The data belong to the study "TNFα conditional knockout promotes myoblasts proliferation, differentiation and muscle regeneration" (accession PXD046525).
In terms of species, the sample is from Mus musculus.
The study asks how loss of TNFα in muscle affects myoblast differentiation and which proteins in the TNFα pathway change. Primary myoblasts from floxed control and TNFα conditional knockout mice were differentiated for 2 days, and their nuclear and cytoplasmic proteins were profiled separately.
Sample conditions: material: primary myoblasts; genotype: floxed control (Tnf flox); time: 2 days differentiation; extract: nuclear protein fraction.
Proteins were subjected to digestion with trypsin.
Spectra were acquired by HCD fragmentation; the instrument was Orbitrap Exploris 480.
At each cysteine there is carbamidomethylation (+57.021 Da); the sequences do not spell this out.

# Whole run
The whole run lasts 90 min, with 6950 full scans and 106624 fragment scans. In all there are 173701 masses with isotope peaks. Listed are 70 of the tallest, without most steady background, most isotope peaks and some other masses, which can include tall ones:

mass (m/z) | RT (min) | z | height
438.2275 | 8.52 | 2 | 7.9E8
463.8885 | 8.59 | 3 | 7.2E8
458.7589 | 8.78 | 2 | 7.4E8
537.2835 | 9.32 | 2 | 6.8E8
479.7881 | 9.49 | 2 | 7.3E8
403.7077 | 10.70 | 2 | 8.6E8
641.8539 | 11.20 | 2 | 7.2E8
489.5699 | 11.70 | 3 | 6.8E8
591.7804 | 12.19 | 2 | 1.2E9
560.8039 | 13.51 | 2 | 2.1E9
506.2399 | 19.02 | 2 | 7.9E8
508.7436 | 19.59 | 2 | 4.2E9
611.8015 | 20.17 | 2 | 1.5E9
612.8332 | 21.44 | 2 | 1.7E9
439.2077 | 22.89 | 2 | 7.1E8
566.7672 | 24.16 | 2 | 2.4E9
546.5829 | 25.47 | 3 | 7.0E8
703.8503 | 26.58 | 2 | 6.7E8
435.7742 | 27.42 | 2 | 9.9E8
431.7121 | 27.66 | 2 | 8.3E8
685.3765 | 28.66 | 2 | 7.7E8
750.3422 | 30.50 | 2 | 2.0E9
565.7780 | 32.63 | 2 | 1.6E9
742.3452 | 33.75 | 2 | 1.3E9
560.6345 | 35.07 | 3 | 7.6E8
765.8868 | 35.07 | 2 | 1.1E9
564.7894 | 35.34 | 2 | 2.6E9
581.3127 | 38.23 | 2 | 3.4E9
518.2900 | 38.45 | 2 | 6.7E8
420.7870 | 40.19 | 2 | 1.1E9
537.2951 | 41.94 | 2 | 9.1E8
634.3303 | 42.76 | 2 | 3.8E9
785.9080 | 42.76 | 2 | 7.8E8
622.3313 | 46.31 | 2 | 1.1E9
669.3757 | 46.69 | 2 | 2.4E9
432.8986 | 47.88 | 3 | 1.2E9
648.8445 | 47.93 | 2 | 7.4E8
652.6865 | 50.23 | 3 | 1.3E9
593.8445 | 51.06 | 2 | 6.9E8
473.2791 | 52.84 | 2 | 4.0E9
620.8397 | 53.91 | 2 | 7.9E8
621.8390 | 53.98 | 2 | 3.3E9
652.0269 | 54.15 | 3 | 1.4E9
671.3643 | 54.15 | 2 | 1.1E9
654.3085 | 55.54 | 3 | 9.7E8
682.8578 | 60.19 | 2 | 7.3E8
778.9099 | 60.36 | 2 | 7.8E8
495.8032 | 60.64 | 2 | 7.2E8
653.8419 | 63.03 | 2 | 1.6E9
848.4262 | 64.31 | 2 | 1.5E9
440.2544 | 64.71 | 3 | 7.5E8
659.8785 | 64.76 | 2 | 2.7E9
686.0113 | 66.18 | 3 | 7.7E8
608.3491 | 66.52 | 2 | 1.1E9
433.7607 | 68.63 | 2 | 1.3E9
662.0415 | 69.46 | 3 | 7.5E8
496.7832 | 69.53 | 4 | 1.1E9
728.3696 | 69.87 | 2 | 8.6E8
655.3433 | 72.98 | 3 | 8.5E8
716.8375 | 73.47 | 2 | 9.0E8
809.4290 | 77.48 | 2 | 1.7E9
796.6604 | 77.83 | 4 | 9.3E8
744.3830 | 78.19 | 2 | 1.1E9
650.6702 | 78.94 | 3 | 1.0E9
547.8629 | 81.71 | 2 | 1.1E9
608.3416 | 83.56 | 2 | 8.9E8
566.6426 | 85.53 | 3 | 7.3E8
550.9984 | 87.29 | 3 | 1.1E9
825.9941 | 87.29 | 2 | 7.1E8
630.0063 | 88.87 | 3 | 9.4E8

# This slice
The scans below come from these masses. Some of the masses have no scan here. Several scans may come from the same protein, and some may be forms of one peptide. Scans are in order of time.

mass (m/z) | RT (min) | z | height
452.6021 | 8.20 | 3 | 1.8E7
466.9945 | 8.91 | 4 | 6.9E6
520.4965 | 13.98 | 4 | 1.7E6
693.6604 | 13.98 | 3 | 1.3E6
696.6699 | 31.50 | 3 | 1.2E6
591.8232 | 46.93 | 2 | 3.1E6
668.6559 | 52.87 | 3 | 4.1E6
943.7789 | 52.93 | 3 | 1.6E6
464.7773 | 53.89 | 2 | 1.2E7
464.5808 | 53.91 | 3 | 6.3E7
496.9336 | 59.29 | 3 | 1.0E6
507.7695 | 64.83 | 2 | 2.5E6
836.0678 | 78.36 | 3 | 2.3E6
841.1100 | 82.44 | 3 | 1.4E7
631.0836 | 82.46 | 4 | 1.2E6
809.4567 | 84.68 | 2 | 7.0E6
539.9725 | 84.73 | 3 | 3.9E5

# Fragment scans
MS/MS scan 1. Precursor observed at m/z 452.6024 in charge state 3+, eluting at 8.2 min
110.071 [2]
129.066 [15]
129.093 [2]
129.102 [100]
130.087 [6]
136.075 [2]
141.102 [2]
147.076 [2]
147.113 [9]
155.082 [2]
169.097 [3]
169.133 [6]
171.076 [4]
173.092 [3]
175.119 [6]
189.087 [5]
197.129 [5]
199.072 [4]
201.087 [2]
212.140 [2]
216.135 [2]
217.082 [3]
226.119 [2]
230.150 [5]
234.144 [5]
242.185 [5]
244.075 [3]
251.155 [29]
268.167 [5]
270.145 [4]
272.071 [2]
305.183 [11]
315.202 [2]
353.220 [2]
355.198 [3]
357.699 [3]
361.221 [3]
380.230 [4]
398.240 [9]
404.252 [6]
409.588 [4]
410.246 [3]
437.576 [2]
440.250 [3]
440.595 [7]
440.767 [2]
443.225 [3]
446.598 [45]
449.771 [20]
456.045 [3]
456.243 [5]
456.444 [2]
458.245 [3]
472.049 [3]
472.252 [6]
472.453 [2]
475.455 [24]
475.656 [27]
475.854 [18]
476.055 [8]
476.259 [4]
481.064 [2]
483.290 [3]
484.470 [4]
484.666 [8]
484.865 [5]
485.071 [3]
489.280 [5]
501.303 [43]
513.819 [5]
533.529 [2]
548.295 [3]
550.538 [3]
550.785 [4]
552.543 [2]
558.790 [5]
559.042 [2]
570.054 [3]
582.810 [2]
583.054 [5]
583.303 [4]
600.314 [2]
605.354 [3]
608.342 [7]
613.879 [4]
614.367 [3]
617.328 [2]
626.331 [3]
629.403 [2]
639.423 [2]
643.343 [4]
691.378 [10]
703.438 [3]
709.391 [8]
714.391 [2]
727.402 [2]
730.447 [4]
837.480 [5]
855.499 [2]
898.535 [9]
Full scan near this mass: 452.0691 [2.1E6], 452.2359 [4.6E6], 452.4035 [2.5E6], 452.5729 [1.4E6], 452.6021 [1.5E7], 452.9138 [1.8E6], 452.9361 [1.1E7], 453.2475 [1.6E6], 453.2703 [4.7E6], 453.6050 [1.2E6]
Best candidate: ESLKPATKPVASK (confidence 99%)
What each peak is:
m/z 147.11: y1
m/z 234.14: y2
m/z 305.18: y3
m/z 404.25: y4
m/z 501.30: y5
m/z 251.16: y5^2+
m/z 629.40: y6
m/z 315.20: y6^2+
m/z 730.45: y7
m/z 898.54: y9
m/z 449.77: y9^2+
m/z 513.82: y10^2+
m/z 613.88: y12^2+
m/z 409.59: y12^3+
m/z 217.08: b2
m/z 727.40: b7
m/z 855.50: b8
m/z 129.10: y1-18
m/z 130.09: y1-17
m/z 216.14: y2-18
m/z 483.29: y5-18
m/z 440.77: y9-18^2+
m/z 199.07: b2-18
m/z 440.25: b4-18
m/z 608.34: b6-18
m/z 709.39: b7-18
m/z 355.20: b7-18^2+
m/z 837.48: b8-18
m/z 189.09: a2
m/z 446.60: parent-18^3+
m/z 268.17: PVA internal
m/z 270.15: PAT internal
m/z 398.24: KPAT internal

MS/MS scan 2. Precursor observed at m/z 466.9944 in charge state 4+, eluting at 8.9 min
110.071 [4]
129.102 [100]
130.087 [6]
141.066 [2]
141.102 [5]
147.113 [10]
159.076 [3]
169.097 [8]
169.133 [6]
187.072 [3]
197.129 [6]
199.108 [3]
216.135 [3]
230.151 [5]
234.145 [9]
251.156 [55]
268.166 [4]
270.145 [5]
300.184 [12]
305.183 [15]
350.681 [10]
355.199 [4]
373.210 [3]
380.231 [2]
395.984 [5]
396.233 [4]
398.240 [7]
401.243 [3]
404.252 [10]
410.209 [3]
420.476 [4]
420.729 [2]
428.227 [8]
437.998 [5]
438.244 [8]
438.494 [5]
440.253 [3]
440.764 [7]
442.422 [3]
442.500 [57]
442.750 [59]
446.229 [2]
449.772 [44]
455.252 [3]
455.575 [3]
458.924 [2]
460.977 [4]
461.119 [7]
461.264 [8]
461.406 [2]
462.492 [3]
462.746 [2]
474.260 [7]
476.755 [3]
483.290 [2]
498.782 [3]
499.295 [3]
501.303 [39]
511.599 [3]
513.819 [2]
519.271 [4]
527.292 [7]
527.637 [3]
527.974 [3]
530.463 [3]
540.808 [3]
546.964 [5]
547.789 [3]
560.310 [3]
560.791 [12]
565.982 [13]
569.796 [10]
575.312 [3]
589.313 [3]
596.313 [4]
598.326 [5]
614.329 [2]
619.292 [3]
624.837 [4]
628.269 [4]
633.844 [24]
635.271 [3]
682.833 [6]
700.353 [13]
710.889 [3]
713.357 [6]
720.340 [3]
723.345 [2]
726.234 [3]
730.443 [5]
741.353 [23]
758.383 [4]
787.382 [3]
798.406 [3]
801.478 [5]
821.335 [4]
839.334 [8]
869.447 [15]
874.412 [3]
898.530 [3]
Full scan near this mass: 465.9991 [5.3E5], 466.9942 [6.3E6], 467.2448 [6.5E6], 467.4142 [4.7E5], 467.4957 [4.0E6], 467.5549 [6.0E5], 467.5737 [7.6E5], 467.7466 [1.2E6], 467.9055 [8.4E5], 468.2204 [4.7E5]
Best candidate: ADS[Phospho]RESLKPATKPVASK (confidence 50%) / ADSRES[Phospho]LKPATKPVASK (confidence 45%)
What each peak is under the best match:
m/z 147.11: y1
m/z 234.15: y2
m/z 305.18: y3
m/z 404.25: y4
m/z 501.30: y5
m/z 251.16: y5^2+
m/z 730.44: y7
m/z 801.48: y8
m/z 401.24: y8^2+
m/z 898.53: y9
m/z 449.77: y9^2+
m/z 300.18: y9^3+
m/z 513.82: y10^2+
m/z 560.31: y15^3+
m/z 420.48: y15^4+
m/z 187.07: b2
m/z 726.23: b6
m/z 839.33: b7
m/z 682.83: b12^2+
m/z 129.10: y1-18
m/z 130.09: y1-17
m/z 216.14: y2-18
m/z 483.29: y5-18
m/z 440.76: y9-18^2+
m/z 628.27: b6-98
m/z 741.35: b7-98
m/z 869.45: b8-98
m/z 519.27: b10-98^2+
m/z 569.80: b11-98^2+
m/z 633.84: b12-98^2+
m/z 159.08: a2
m/z 442.50: parent-98^4+
m/z 462.49: parent-18^4+
m/z 141.10: PA-28 internal
m/z 169.10: PA internal
m/z 169.13: PV-28 internal
m/z 197.13: PV internal
m/z 230.15: TK internal
m/z 268.17: PVA internal
m/z 270.15: PAT internal
m/z 355.20: PVAS internal
m/z 398.24: KPAT internal
m/z 420.73: y15^4+ 13C
m/z 442.75: parent-98^4+ 13C
m/z 462.75: parent-18^4+ 13C

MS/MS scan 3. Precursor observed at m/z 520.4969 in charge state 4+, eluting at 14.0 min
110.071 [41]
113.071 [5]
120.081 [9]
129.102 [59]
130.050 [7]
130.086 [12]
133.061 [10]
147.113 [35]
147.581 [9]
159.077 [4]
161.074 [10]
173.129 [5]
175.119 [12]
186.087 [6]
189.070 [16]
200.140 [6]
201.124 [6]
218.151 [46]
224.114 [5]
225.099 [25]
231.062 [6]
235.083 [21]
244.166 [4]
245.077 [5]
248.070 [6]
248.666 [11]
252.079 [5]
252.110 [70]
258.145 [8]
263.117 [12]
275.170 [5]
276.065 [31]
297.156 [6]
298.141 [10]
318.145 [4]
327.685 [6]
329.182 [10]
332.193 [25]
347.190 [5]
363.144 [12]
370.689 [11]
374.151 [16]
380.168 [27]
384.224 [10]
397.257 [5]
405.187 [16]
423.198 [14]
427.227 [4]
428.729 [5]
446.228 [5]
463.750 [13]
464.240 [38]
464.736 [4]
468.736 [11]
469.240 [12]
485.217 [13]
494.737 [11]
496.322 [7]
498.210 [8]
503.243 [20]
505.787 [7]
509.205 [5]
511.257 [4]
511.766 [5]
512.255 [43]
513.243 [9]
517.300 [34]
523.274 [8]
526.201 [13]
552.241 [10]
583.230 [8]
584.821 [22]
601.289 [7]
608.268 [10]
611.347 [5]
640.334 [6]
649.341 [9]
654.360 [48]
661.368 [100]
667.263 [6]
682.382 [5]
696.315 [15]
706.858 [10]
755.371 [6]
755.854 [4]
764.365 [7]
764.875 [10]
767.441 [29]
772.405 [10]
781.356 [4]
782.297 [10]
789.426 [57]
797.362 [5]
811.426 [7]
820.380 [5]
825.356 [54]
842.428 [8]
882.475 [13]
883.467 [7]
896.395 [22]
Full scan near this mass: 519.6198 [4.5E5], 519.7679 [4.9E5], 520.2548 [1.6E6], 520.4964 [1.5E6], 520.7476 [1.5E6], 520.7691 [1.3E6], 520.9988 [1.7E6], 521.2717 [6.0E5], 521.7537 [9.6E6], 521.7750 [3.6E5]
Best candidate: HSPTEDDESAKAEADVHLK (confidence 99%)
What each peak is:
m/z 147.11: y1
m/z 397.26: y3
m/z 496.32: y4
m/z 248.67: y4^2+
m/z 611.35: y5
m/z 682.38: y6
m/z 811.43: y7
m/z 882.48: y8
m/z 505.79: y9^2+
m/z 584.82: y11^2+
m/z 649.34: y12^2+
m/z 706.86: y13^2+
m/z 764.37: y14^2+
m/z 225.10: b2
m/z 423.20: b4
m/z 552.24: b5
m/z 667.26: b6
m/z 782.30: b7
m/z 129.10: y1-18
m/z 130.09: y1-17
m/z 640.33: y12-18^2+
m/z 755.37: y14-18^2+
m/z 755.85: y14-17^2+
m/z 820.38: y15-17^2+
m/z 405.19: b4-18
m/z 526.20: b10-18^2+
m/z 329.18: KAE internal
m/z 110.07: H immonium

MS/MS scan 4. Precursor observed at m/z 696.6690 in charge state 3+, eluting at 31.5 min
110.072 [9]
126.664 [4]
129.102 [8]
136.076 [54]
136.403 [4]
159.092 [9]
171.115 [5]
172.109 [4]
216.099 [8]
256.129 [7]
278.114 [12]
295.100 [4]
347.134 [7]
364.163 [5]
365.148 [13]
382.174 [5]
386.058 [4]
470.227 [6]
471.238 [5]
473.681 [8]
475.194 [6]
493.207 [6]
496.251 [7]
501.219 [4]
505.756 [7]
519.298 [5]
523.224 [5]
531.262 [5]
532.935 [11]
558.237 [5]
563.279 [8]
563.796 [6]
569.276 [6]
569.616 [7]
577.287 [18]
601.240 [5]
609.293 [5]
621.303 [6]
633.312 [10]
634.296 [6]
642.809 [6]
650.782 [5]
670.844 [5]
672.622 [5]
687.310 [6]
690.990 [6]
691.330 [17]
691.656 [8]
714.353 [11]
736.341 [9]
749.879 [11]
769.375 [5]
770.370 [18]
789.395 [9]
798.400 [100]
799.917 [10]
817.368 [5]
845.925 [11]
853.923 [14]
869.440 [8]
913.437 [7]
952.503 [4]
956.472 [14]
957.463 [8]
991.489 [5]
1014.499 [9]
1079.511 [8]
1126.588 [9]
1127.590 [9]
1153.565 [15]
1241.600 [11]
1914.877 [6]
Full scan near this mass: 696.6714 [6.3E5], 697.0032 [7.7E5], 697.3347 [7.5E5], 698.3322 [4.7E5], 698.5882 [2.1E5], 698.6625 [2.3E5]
Best candidate: GGYSQPASVDGLSVHHSFSR (confidence 99%)
What each peak is:
m/z 496.25: y4
m/z 633.31: y5
m/z 770.37: y6
m/z 869.44: y7
m/z 956.47: y8
m/z 1126.59: y10
m/z 563.80: y10^2+
m/z 1241.60: y11
m/z 621.30: y11^2+
m/z 670.84: y12^2+
m/z 714.35: y13^2+
m/z 749.88: y14^2+
m/z 798.40: y15^2+
m/z 278.11: b3
m/z 365.15: b4
m/z 493.21: b5
m/z 470.23: y8-17^2+
m/z 789.40: y15-18^2+
m/z 853.92: y16-17^2+
m/z 347.13: b4-18
m/z 475.19: b5-18
m/z 690.99: parent-17^3+
m/z 171.12: GL internal
m/z 216.10: SQ internal
m/z 256.13: PAS internal
m/z 110.07: H immonium
m/z 136.08: Y immonium
m/z 1127.59: y10 13C

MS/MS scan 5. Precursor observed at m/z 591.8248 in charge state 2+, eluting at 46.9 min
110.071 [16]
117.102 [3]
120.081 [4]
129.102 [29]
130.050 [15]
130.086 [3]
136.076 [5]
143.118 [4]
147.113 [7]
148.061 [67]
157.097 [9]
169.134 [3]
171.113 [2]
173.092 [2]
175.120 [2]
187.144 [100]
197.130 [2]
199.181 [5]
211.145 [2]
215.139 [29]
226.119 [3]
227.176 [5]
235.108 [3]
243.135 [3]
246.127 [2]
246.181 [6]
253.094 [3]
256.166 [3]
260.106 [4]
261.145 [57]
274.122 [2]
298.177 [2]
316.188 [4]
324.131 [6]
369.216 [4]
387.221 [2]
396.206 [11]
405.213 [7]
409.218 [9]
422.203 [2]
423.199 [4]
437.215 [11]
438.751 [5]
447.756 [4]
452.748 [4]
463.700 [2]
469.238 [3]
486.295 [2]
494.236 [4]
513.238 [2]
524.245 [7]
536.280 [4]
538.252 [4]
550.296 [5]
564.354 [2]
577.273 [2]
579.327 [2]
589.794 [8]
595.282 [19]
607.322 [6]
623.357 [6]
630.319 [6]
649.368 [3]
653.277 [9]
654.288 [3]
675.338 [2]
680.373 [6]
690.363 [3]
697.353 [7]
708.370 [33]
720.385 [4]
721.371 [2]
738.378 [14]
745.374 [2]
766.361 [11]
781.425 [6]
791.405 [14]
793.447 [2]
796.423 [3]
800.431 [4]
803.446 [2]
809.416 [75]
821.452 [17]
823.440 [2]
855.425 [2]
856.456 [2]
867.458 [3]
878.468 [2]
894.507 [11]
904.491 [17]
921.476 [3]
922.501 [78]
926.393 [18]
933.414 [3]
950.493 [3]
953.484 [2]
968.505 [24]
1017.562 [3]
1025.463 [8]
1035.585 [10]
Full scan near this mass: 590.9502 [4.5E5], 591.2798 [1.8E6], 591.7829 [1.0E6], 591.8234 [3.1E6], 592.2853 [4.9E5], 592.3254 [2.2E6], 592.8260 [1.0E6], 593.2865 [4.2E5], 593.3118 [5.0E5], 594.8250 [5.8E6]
Best candidate: TLTAVHDAILE (confidence 99%)
What each peak is:
m/z 148.06: y1
m/z 261.15: y2
m/z 697.35: y6
m/z 796.42: y7
m/z 867.46: y8
m/z 968.51: y9
m/z 215.14: b2
m/z 316.19: b3
m/z 387.22: b4
m/z 486.30: b5
m/z 623.36: b6
m/z 738.38: b7
m/z 809.42: b8
m/z 405.21: b8^2+
m/z 922.50: b9
m/z 1035.59: b10
m/z 130.05: y1-18
m/z 243.14: y2-18
m/z 950.49: y9-18
m/z 197.13: b2-18
m/z 298.18: b3-18
m/z 369.22: b4-18
m/z 791.41: b8-18
m/z 396.21: b8-18^2+
m/z 904.49: b9-18
m/z 452.75: b9-18^2+
m/z 187.14: a2
m/z 781.43: a8
m/z 894.51: a9
m/z 143.12: AV-28 internal
m/z 171.11: AV internal
m/z 173.09: TA internal
m/z 199.18: IL-28 internal
m/z 227.18: IL internal
m/z 253.09: HD internal
m/z 324.13: HDA internal
m/z 409.22: TAVH internal
m/z 423.20: AVHD internal
m/z 437.22: HDAI internal
m/z 110.07: H immonium

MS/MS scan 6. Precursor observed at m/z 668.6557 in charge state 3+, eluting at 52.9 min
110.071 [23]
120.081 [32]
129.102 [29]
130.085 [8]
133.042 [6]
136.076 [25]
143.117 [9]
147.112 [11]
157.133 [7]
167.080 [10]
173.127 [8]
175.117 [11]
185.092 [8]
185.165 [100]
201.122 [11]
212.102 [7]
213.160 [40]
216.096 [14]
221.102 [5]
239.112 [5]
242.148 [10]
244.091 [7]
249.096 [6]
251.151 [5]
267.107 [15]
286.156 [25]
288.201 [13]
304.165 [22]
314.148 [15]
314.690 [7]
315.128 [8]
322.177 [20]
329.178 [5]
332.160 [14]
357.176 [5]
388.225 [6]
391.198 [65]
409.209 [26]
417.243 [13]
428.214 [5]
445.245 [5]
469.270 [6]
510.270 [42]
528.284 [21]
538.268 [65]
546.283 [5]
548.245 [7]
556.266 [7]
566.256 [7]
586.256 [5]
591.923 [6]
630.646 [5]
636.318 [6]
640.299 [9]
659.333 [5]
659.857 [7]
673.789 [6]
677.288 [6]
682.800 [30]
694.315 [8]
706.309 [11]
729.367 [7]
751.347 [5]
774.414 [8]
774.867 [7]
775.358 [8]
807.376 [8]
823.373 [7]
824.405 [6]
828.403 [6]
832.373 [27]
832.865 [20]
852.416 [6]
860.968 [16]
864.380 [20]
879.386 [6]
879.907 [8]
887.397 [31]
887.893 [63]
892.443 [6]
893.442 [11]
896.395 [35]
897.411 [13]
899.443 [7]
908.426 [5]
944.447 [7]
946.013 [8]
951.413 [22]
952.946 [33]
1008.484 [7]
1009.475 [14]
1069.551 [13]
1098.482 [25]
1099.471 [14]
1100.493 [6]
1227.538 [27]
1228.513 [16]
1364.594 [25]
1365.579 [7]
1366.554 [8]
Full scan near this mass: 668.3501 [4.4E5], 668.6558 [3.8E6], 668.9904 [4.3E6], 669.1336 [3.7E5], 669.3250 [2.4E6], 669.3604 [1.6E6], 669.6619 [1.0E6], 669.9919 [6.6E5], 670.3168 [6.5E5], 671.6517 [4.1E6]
Best candidate: VLQDAIHEFSGTCEELR (confidence 99%)
What each peak is:
m/z 175.12: y1
m/z 288.20: y2
m/z 417.24: y3
m/z 546.28: y4
m/z 706.31: y5
m/z 807.38: y6
m/z 864.38: y7
m/z 951.41: y8
m/z 1098.48: y9
m/z 1227.54: y10
m/z 1364.59: y11
m/z 682.80: y11^2+
m/z 774.87: y13^2+
m/z 832.37: y14^2+
m/z 896.40: y15^2+
m/z 952.95: y16^2+
m/z 213.16: b2
m/z 528.28: y4-18
m/z 673.79: y11-18^2+
m/z 823.37: y14-18^2+
m/z 887.40: y15-18^2+
m/z 887.89: y15-17^2+
m/z 944.45: y16-17^2+
m/z 185.17: a2
m/z 216.10: QD-28 internal
m/z 239.11: HE-28 internal
m/z 242.15: LQ internal
m/z 244.09: QD internal
m/z 249.10: HE-18 internal
m/z 251.15: IH internal
m/z 267.11: HE internal
m/z 315.13: QDA internal
m/z 357.18: LQD internal
m/z 428.21: LQDA internal
m/z 110.07: H immonium
m/z 120.08: F immonium
m/z 133.04: C(cam) immonium

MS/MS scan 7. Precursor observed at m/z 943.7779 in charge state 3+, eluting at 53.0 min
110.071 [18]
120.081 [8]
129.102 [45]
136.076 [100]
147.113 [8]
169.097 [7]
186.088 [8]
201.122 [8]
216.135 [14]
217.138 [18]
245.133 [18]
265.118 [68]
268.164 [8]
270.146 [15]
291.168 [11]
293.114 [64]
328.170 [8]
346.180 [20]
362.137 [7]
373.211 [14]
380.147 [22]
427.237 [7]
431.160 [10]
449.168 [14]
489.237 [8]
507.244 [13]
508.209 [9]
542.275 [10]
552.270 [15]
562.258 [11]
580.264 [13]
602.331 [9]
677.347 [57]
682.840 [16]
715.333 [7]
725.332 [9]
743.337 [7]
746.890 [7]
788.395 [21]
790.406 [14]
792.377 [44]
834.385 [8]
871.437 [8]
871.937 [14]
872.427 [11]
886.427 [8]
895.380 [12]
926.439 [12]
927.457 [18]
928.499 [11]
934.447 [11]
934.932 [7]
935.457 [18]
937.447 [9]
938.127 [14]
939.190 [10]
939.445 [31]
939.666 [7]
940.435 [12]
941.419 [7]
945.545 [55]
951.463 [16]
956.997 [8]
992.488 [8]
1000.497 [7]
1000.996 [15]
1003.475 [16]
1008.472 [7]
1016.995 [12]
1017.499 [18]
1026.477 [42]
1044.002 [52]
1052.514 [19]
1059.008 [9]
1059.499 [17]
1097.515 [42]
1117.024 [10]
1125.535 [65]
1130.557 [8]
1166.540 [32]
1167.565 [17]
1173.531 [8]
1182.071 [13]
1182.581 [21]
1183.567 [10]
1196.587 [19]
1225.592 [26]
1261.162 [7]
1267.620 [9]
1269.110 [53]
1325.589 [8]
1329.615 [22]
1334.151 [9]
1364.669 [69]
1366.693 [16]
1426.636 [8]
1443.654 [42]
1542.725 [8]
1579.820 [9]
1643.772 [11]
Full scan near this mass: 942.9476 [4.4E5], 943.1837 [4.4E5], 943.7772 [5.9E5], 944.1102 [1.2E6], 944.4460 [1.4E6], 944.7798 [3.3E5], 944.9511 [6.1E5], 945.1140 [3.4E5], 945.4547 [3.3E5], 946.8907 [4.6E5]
Best candidate: YESSLYSQEYSKPAVASFN[Deamidated]GLSEGSK (confidence 99%)
What each peak is:
m/z 147.11: y1
m/z 291.17: y3
m/z 507.24: y5
m/z 677.35: y7
m/z 792.38: y8
m/z 939.45: y9
m/z 1026.48: y10
m/z 1097.52: y11
m/z 1196.59: y12
m/z 1267.62: y13
m/z 1364.67: y14
m/z 682.84: y14^2+
m/z 746.89: y15^2+
m/z 1579.82: y16
m/z 790.41: y16^2+
m/z 871.94: y17^2+
m/z 1000.50: y19^2+
m/z 1044.00: y20^2+
m/z 1125.54: y21^2+
m/z 1182.07: y22^2+
m/z 1225.59: y23^2+
m/z 1269.11: y24^2+
m/z 293.11: b2
m/z 380.15: b3
m/z 580.26: b5
m/z 743.34: b6
m/z 129.10: y1-18
m/z 216.14: y2-18
m/z 489.24: y5-18
m/z 1008.47: y10-18
m/z 927.46: y18-18^2+
m/z 1117.02: y21-17^2+
m/z 362.14: b3-18
m/z 449.17: b4-18
m/z 562.26: b5-18
m/z 265.12: a2
m/z 552.27: a5
m/z 715.33: a6
m/z 169.10: PA internal
m/z 201.12: SL internal
m/z 268.16: PAV internal
m/z 508.21: YSQE internal
m/z 120.08: F immonium
m/z 136.08: Y immonium
m/z 1001.00: y19^2+ 13C
m/z 1182.58: y22^2+ 13C

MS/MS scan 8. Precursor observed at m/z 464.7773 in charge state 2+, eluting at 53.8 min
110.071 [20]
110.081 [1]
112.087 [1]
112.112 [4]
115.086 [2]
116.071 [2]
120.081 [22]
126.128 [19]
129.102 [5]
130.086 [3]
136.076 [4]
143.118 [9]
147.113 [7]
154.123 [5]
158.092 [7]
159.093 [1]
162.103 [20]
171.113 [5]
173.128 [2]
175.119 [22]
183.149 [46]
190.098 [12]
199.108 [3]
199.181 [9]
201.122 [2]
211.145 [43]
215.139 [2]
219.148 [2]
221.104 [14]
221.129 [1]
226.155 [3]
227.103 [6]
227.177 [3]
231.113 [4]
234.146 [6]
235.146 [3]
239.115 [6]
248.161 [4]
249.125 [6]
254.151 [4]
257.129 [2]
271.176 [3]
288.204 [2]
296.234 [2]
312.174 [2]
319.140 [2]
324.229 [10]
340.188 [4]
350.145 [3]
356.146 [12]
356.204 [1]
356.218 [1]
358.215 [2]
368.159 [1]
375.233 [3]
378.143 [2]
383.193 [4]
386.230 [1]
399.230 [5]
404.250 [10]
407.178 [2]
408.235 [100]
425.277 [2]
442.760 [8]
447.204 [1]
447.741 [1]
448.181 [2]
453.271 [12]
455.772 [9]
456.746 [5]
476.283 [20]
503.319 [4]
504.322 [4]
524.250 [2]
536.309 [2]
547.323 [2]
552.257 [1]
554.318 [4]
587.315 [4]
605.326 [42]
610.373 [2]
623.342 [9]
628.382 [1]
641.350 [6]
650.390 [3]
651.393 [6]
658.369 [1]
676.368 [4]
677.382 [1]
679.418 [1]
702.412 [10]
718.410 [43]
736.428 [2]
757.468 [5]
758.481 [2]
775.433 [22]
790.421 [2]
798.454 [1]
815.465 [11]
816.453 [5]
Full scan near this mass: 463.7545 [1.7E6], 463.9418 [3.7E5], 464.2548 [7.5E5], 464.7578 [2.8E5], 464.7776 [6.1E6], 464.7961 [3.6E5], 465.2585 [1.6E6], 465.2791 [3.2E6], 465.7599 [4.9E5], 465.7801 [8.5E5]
Best candidate: LPLEVTTR (confidence 70%)
What each peak is:
m/z 175.12: y1
m/z 476.28: y4
m/z 605.33: y5
m/z 718.41: y6
m/z 815.47: y7
m/z 408.24: y7^2+
m/z 211.15: b2
m/z 324.23: b3
m/z 453.27: b4
m/z 158.09: y1-17
m/z 587.32: y5-18
m/z 399.23: y7-18^2+
m/z 736.43: b7-18
m/z 183.15: a2
m/z 296.23: a3
m/z 425.28: a4
m/z 455.77: parent-18^2+
m/z 173.13: VT-28 internal
m/z 201.12: VT internal
m/z 340.19: PLE internal
m/z 641.35: PLEVTT internal
m/z 112.09: R-17 immonium

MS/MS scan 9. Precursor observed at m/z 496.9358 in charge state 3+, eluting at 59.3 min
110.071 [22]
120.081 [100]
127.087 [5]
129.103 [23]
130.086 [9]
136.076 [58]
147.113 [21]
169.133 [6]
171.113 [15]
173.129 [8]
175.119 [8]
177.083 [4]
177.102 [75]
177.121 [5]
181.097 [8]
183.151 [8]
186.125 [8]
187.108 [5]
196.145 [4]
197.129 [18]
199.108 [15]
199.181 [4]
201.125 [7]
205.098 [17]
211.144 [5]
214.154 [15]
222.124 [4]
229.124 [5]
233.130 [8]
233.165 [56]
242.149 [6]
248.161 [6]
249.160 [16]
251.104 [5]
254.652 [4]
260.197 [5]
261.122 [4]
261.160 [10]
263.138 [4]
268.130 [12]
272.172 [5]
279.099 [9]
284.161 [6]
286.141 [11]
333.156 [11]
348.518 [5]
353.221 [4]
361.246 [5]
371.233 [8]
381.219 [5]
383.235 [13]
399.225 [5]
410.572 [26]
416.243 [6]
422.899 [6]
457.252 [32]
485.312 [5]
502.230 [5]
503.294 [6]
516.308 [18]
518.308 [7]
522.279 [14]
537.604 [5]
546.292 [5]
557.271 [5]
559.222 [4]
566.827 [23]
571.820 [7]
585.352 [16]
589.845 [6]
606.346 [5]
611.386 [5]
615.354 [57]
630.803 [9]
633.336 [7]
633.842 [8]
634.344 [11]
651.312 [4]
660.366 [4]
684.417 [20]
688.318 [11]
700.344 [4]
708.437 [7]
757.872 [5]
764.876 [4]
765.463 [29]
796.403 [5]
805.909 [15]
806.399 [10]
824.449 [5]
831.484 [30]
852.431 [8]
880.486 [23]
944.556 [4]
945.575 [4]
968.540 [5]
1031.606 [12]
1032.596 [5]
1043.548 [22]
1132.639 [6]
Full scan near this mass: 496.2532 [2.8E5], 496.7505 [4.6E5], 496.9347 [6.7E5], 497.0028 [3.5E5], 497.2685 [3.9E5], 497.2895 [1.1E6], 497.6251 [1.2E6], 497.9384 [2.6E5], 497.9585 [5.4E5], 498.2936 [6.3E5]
Best candidate: GFQIYDGPIHLTK (confidence 99%)
What each peak is:
m/z 147.11: y1
m/z 248.16: y2
m/z 361.25: y3
m/z 611.39: y5
m/z 708.44: y6
m/z 765.46: y7
m/z 383.24: y7^2+
m/z 880.49: y8
m/z 1043.55: y9
m/z 522.28: y9^2+
m/z 205.10: b2
m/z 333.16: b3
m/z 129.10: y1-18
m/z 130.09: y1-17
m/z 633.84: y11-18^2+
m/z 634.34: y11-17^2+
m/z 177.10: a2
m/z 110.07: H immonium
m/z 120.08: F immonium
m/z 136.08: Y immonium
Likely interfering peptide: FIPTSIFVKPQGR (3+), giving y1 175.12, b2 261.16, y4 457.25, b5 546.29, y6 684.42, y7 831.48, y9 1031.61

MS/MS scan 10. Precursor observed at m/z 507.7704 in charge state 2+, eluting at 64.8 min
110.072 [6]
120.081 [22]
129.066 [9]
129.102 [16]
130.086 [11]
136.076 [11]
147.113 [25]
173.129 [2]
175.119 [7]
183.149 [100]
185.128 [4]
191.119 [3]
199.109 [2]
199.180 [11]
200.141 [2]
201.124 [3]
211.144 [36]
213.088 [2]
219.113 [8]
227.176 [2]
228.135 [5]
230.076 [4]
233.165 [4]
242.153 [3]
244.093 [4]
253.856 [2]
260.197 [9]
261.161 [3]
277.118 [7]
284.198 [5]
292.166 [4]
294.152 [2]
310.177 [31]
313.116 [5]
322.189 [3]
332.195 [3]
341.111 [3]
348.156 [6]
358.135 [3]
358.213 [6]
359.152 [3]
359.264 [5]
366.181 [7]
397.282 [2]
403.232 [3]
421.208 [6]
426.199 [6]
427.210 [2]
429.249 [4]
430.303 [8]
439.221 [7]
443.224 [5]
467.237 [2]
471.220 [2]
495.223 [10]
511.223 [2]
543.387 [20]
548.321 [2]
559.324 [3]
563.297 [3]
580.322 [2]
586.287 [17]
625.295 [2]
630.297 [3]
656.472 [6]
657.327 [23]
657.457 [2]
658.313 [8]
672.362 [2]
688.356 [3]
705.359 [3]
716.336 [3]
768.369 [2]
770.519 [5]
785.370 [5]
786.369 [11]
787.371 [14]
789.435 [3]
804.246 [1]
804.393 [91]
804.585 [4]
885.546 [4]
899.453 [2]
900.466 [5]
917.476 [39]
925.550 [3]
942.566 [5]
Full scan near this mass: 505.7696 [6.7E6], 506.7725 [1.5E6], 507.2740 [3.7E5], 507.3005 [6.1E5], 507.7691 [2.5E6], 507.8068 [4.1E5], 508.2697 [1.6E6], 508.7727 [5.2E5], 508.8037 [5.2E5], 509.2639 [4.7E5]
Best candidate: PLFAFEYK (confidence 99%)
What each peak is:
m/z 147.11: y1
m/z 310.18: y2
m/z 439.22: y3
m/z 586.29: y4
m/z 657.33: y5
m/z 804.39: y6
m/z 917.48: y7
m/z 211.14: b2
m/z 358.21: b3
m/z 429.25: b4
m/z 705.36: b6
m/z 129.10: y1-18
m/z 130.09: y1-17
m/z 292.17: y2-18
m/z 421.21: y3-18
m/z 787.37: y6-17
m/z 183.15: a2
m/z 191.12: FA-28 internal
m/z 219.11: FA internal
m/z 233.17: LF-28 internal
m/z 261.16: LF internal
m/z 277.12: FE internal
m/z 332.20: LFA internal
m/z 348.16: AFE internal
m/z 366.18: FAF internal
m/z 495.22: FAFE internal
m/z 511.22: AFEY internal
m/z 120.08: F immonium
m/z 136.08: Y immonium

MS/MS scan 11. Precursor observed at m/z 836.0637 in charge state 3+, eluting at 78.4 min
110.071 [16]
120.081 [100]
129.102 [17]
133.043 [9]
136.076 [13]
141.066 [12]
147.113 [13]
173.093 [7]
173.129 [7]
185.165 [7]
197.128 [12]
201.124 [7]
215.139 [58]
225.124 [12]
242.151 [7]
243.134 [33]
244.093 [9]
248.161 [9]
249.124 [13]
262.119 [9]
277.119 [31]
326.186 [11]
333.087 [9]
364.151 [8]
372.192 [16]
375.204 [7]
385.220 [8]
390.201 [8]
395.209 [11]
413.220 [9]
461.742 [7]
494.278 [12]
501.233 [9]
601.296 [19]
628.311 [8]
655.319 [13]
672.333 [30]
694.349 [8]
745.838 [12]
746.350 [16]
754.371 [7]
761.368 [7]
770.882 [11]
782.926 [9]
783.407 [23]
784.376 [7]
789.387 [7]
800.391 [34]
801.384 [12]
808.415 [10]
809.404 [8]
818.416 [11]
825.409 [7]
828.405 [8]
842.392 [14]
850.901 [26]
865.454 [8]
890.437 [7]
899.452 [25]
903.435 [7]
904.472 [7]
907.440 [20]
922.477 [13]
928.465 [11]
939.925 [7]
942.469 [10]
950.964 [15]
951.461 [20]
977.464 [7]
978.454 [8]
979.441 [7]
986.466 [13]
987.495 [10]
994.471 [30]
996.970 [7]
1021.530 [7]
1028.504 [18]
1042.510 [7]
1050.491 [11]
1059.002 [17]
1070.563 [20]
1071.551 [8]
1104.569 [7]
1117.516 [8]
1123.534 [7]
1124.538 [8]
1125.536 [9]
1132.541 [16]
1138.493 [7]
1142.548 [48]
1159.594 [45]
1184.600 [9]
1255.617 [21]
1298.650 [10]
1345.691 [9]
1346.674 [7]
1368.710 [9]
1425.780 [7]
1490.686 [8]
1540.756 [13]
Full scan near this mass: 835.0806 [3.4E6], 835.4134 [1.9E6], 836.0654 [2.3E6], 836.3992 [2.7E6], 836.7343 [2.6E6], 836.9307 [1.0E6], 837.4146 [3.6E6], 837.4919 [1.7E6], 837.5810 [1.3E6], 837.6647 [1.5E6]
Best candidate: ELFESSLCGDLLNEVQASEHTK (confidence 99%)
What each peak is:
m/z 147.11: y1
m/z 248.16: y2
m/z 385.22: y3
m/z 601.30: y5
m/z 672.33: y6
m/z 800.39: y7
m/z 899.45: y8
m/z 1028.50: y9
m/z 1142.55: y10
m/z 1255.62: y11
m/z 628.31: y11^2+
m/z 1368.71: y12
m/z 1540.76: y14
m/z 770.88: y14^2+
m/z 850.90: y15^2+
m/z 907.44: y16^2+
m/z 950.96: y17^2+
m/z 994.47: y18^2+
m/z 1059.00: y19^2+
m/z 1132.54: y20^2+
m/z 243.13: b2
m/z 390.20: b3
m/z 1138.49: b10
m/z 129.10: y1-18
m/z 249.12: y4-17^2+
m/z 1124.54: y10-18
m/z 1125.54: y10-17
m/z 842.39: y15-17^2+
m/z 1050.49: y19-17^2+
m/z 1123.53: y20-18^2+
m/z 225.12: b2-18
m/z 372.19: b3-18
m/z 501.23: b4-18
m/z 215.14: a2
m/z 173.13: SL-28 internal
m/z 201.12: SL internal
m/z 244.09: NE internal
m/z 277.12: FE internal
m/z 333.09: CGD internal
m/z 364.15: FES internal
m/z 110.07: H immonium
m/z 120.08: F immonium
m/z 133.04: C(cam) immonium
m/z 951.46: y17^2+ 13C

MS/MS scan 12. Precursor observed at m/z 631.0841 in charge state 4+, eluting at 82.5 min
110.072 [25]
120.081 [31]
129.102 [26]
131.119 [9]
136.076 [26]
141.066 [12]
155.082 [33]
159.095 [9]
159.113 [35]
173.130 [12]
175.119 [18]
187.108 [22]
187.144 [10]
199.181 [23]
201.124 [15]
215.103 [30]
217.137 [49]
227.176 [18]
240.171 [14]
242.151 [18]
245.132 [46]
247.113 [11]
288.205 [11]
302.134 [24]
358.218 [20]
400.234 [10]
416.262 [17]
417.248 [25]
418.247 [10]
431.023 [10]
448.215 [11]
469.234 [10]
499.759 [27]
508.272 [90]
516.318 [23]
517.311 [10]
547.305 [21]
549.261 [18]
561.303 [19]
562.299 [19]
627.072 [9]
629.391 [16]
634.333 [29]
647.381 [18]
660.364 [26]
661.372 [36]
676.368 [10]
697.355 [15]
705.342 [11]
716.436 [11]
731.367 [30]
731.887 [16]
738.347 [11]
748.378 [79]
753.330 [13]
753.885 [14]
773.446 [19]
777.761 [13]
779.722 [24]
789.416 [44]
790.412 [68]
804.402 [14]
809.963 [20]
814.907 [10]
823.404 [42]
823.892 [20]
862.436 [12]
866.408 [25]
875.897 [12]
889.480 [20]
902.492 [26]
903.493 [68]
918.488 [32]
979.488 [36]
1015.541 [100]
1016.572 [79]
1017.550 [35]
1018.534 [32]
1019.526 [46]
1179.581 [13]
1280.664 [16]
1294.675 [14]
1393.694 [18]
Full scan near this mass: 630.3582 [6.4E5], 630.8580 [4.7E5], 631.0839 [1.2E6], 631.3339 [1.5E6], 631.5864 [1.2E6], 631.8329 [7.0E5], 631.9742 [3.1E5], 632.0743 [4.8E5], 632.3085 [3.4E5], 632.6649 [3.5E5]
Best candidate: VDSILLTHIGDDNLPGINSMLQR (confidence 90%)
What each peak is:
m/z 175.12: y1
m/z 416.26: y3
m/z 547.31: y4
m/z 634.33: y5
m/z 748.38: y6
m/z 918.49: y8
m/z 1015.54: y9
m/z 508.27: y9^2+
m/z 215.10: b2
m/z 302.13: b3
m/z 1393.69: b13
m/z 697.36: b13^2+
m/z 753.89: b14^2+
m/z 499.76: y9-17^2+
m/z 979.49: b19-17^2+
m/z 187.11: a2
m/z 110.07: H immonium

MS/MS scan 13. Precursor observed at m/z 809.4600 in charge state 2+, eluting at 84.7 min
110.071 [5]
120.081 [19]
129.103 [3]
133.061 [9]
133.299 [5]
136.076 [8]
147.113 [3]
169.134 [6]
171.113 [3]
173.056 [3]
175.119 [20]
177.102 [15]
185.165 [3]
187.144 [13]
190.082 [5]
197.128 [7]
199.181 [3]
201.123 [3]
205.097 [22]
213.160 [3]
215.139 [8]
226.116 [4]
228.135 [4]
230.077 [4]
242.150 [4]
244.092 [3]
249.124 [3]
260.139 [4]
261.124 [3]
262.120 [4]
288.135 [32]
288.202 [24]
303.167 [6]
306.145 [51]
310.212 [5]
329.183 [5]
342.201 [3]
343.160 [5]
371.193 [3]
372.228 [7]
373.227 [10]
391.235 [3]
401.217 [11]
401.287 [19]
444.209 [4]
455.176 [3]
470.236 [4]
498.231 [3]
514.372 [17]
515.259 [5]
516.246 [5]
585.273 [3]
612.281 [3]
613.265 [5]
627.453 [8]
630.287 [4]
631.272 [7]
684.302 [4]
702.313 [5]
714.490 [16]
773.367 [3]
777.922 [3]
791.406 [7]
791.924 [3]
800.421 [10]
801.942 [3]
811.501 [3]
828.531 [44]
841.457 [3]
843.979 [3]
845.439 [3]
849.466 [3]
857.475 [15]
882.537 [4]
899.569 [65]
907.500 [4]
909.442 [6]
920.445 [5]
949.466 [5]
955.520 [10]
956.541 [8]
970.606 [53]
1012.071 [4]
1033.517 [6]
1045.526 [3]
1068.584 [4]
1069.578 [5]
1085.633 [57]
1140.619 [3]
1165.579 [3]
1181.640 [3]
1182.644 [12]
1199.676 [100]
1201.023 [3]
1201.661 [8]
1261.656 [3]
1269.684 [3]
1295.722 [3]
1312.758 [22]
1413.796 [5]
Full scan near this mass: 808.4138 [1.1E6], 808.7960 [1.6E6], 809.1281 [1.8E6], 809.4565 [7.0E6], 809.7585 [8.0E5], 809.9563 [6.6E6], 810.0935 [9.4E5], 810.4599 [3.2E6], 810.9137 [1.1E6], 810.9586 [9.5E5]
Best candidate: GFTLNDAANSLLIIR (confidence 90%)
What each peak is:
m/z 175.12: y1
m/z 288.20: y2
m/z 401.29: y3
m/z 514.37: y4
m/z 627.45: y5
m/z 714.49: y6
m/z 828.53: y7
m/z 899.57: y8
m/z 970.61: y9
m/z 1085.63: y10
m/z 1199.68: y11
m/z 1312.76: y12
m/z 1413.80: y13
m/z 205.10: b2
m/z 306.15: b3
m/z 811.50: y7-17
m/z 882.54: y8-17
m/z 1182.64: y11-17
m/z 1295.72: y12-17
m/z 288.14: b3-18
m/z 401.22: b4-18
m/z 515.26: b5-18
m/z 516.25: b5-17
m/z 630.29: b6-18
m/z 631.27: b6-17
m/z 702.31: b7-17
m/z 177.10: a2
m/z 187.14: TL-28 internal
m/z 197.13: TL-18 internal
m/z 201.12: SL internal
m/z 215.14: TL internal
m/z 228.14: LN internal
m/z 230.08: ND internal
m/z 249.12: FT internal
m/z 329.18: TLN internal
m/z 343.16: LND internal
m/z 444.21: TLND internal
m/z 120.08: F immonium

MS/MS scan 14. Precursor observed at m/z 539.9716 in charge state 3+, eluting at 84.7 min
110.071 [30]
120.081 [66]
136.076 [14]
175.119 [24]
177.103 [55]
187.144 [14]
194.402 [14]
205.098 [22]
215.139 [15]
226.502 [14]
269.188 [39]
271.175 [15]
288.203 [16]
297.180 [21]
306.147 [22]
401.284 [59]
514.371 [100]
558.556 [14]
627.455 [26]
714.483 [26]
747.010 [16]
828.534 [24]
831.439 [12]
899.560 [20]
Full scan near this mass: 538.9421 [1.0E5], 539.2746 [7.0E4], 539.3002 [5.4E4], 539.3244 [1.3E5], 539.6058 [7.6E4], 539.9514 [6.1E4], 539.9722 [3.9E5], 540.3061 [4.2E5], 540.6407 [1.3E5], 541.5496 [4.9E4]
Same neutral mass as scan 13, in a different charge state and at about the same time. Shared peaks include scan 13's y1, y2, y3, y4, y5, y6, y7 and y8.
Best candidate: GFTLNDAANSLLIIR (confidence 99%)
What each peak is:
m/z 175.12: y1
m/z 288.20: y2
m/z 401.28: y3
m/z 514.37: y4
m/z 627.46: y5
m/z 714.48: y6
m/z 828.53: y7
m/z 899.56: y8
m/z 205.10: b2
m/z 306.15: b3
m/z 271.18: y2-17
m/z 177.10: a2
m/z 187.14: TL-28 internal
m/z 215.14: TL internal
m/z 120.08: F immonium

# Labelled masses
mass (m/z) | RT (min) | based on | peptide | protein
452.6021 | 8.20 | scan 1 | ESLKPATKPVASK | Map1b
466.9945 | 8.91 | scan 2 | ADS[Phospho]RESLKPATKPVASK (site uncertain) | Map1b
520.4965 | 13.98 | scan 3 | HSPTEDDESAKAEADVHLK | Map1b
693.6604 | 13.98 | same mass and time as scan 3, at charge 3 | HSPTEDDESAKAEADVHLK | Map1b
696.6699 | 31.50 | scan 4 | GGYSQPASVDGLSVHHSFSR | Cemip2
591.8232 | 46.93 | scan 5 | TLTAVHDAILE | Rps7
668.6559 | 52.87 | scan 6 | VLQDAIHEFSGTCEELR | Ttc21b
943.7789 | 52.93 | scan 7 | YESSLYSQEYSKPAVASFN[Deamidated]GLSEGSK | Map1b
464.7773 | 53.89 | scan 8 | LPLEVTTR (uncertain) | -
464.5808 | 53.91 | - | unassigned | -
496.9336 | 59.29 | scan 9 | GFQIYDGPIHLTK | Cemip2
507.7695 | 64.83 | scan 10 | PLFAFEYK | Mtmr2
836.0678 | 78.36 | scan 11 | ELFESSLCGDLLNEVQASEHTK | Nsd3
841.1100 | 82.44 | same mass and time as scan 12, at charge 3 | VDSILLTHIGDDNLPGINSMLQR | Map1b
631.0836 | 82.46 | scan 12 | VDSILLTHIGDDNLPGINSMLQR | Map1b
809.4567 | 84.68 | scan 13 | GFTLNDAANSLLIIR | Lrpprc
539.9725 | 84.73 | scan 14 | GFTLNDAANSLLIIR | Lrpprc

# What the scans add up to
- Scans 1, 2, 3, 7 and 12: 5 peptides of Microtubule-associated protein 1B (Map1b, P14873). These scans cover residues 304-326, 539-555, 966-984 and 1162-1187 of its 2464 residues.
- Scans 4 and 9: 2 peptides of Cell surface hyaluronidase (Cemip2, Q5FWI3). These scans cover residues 561-580 and 870-882 of its 1383 residues.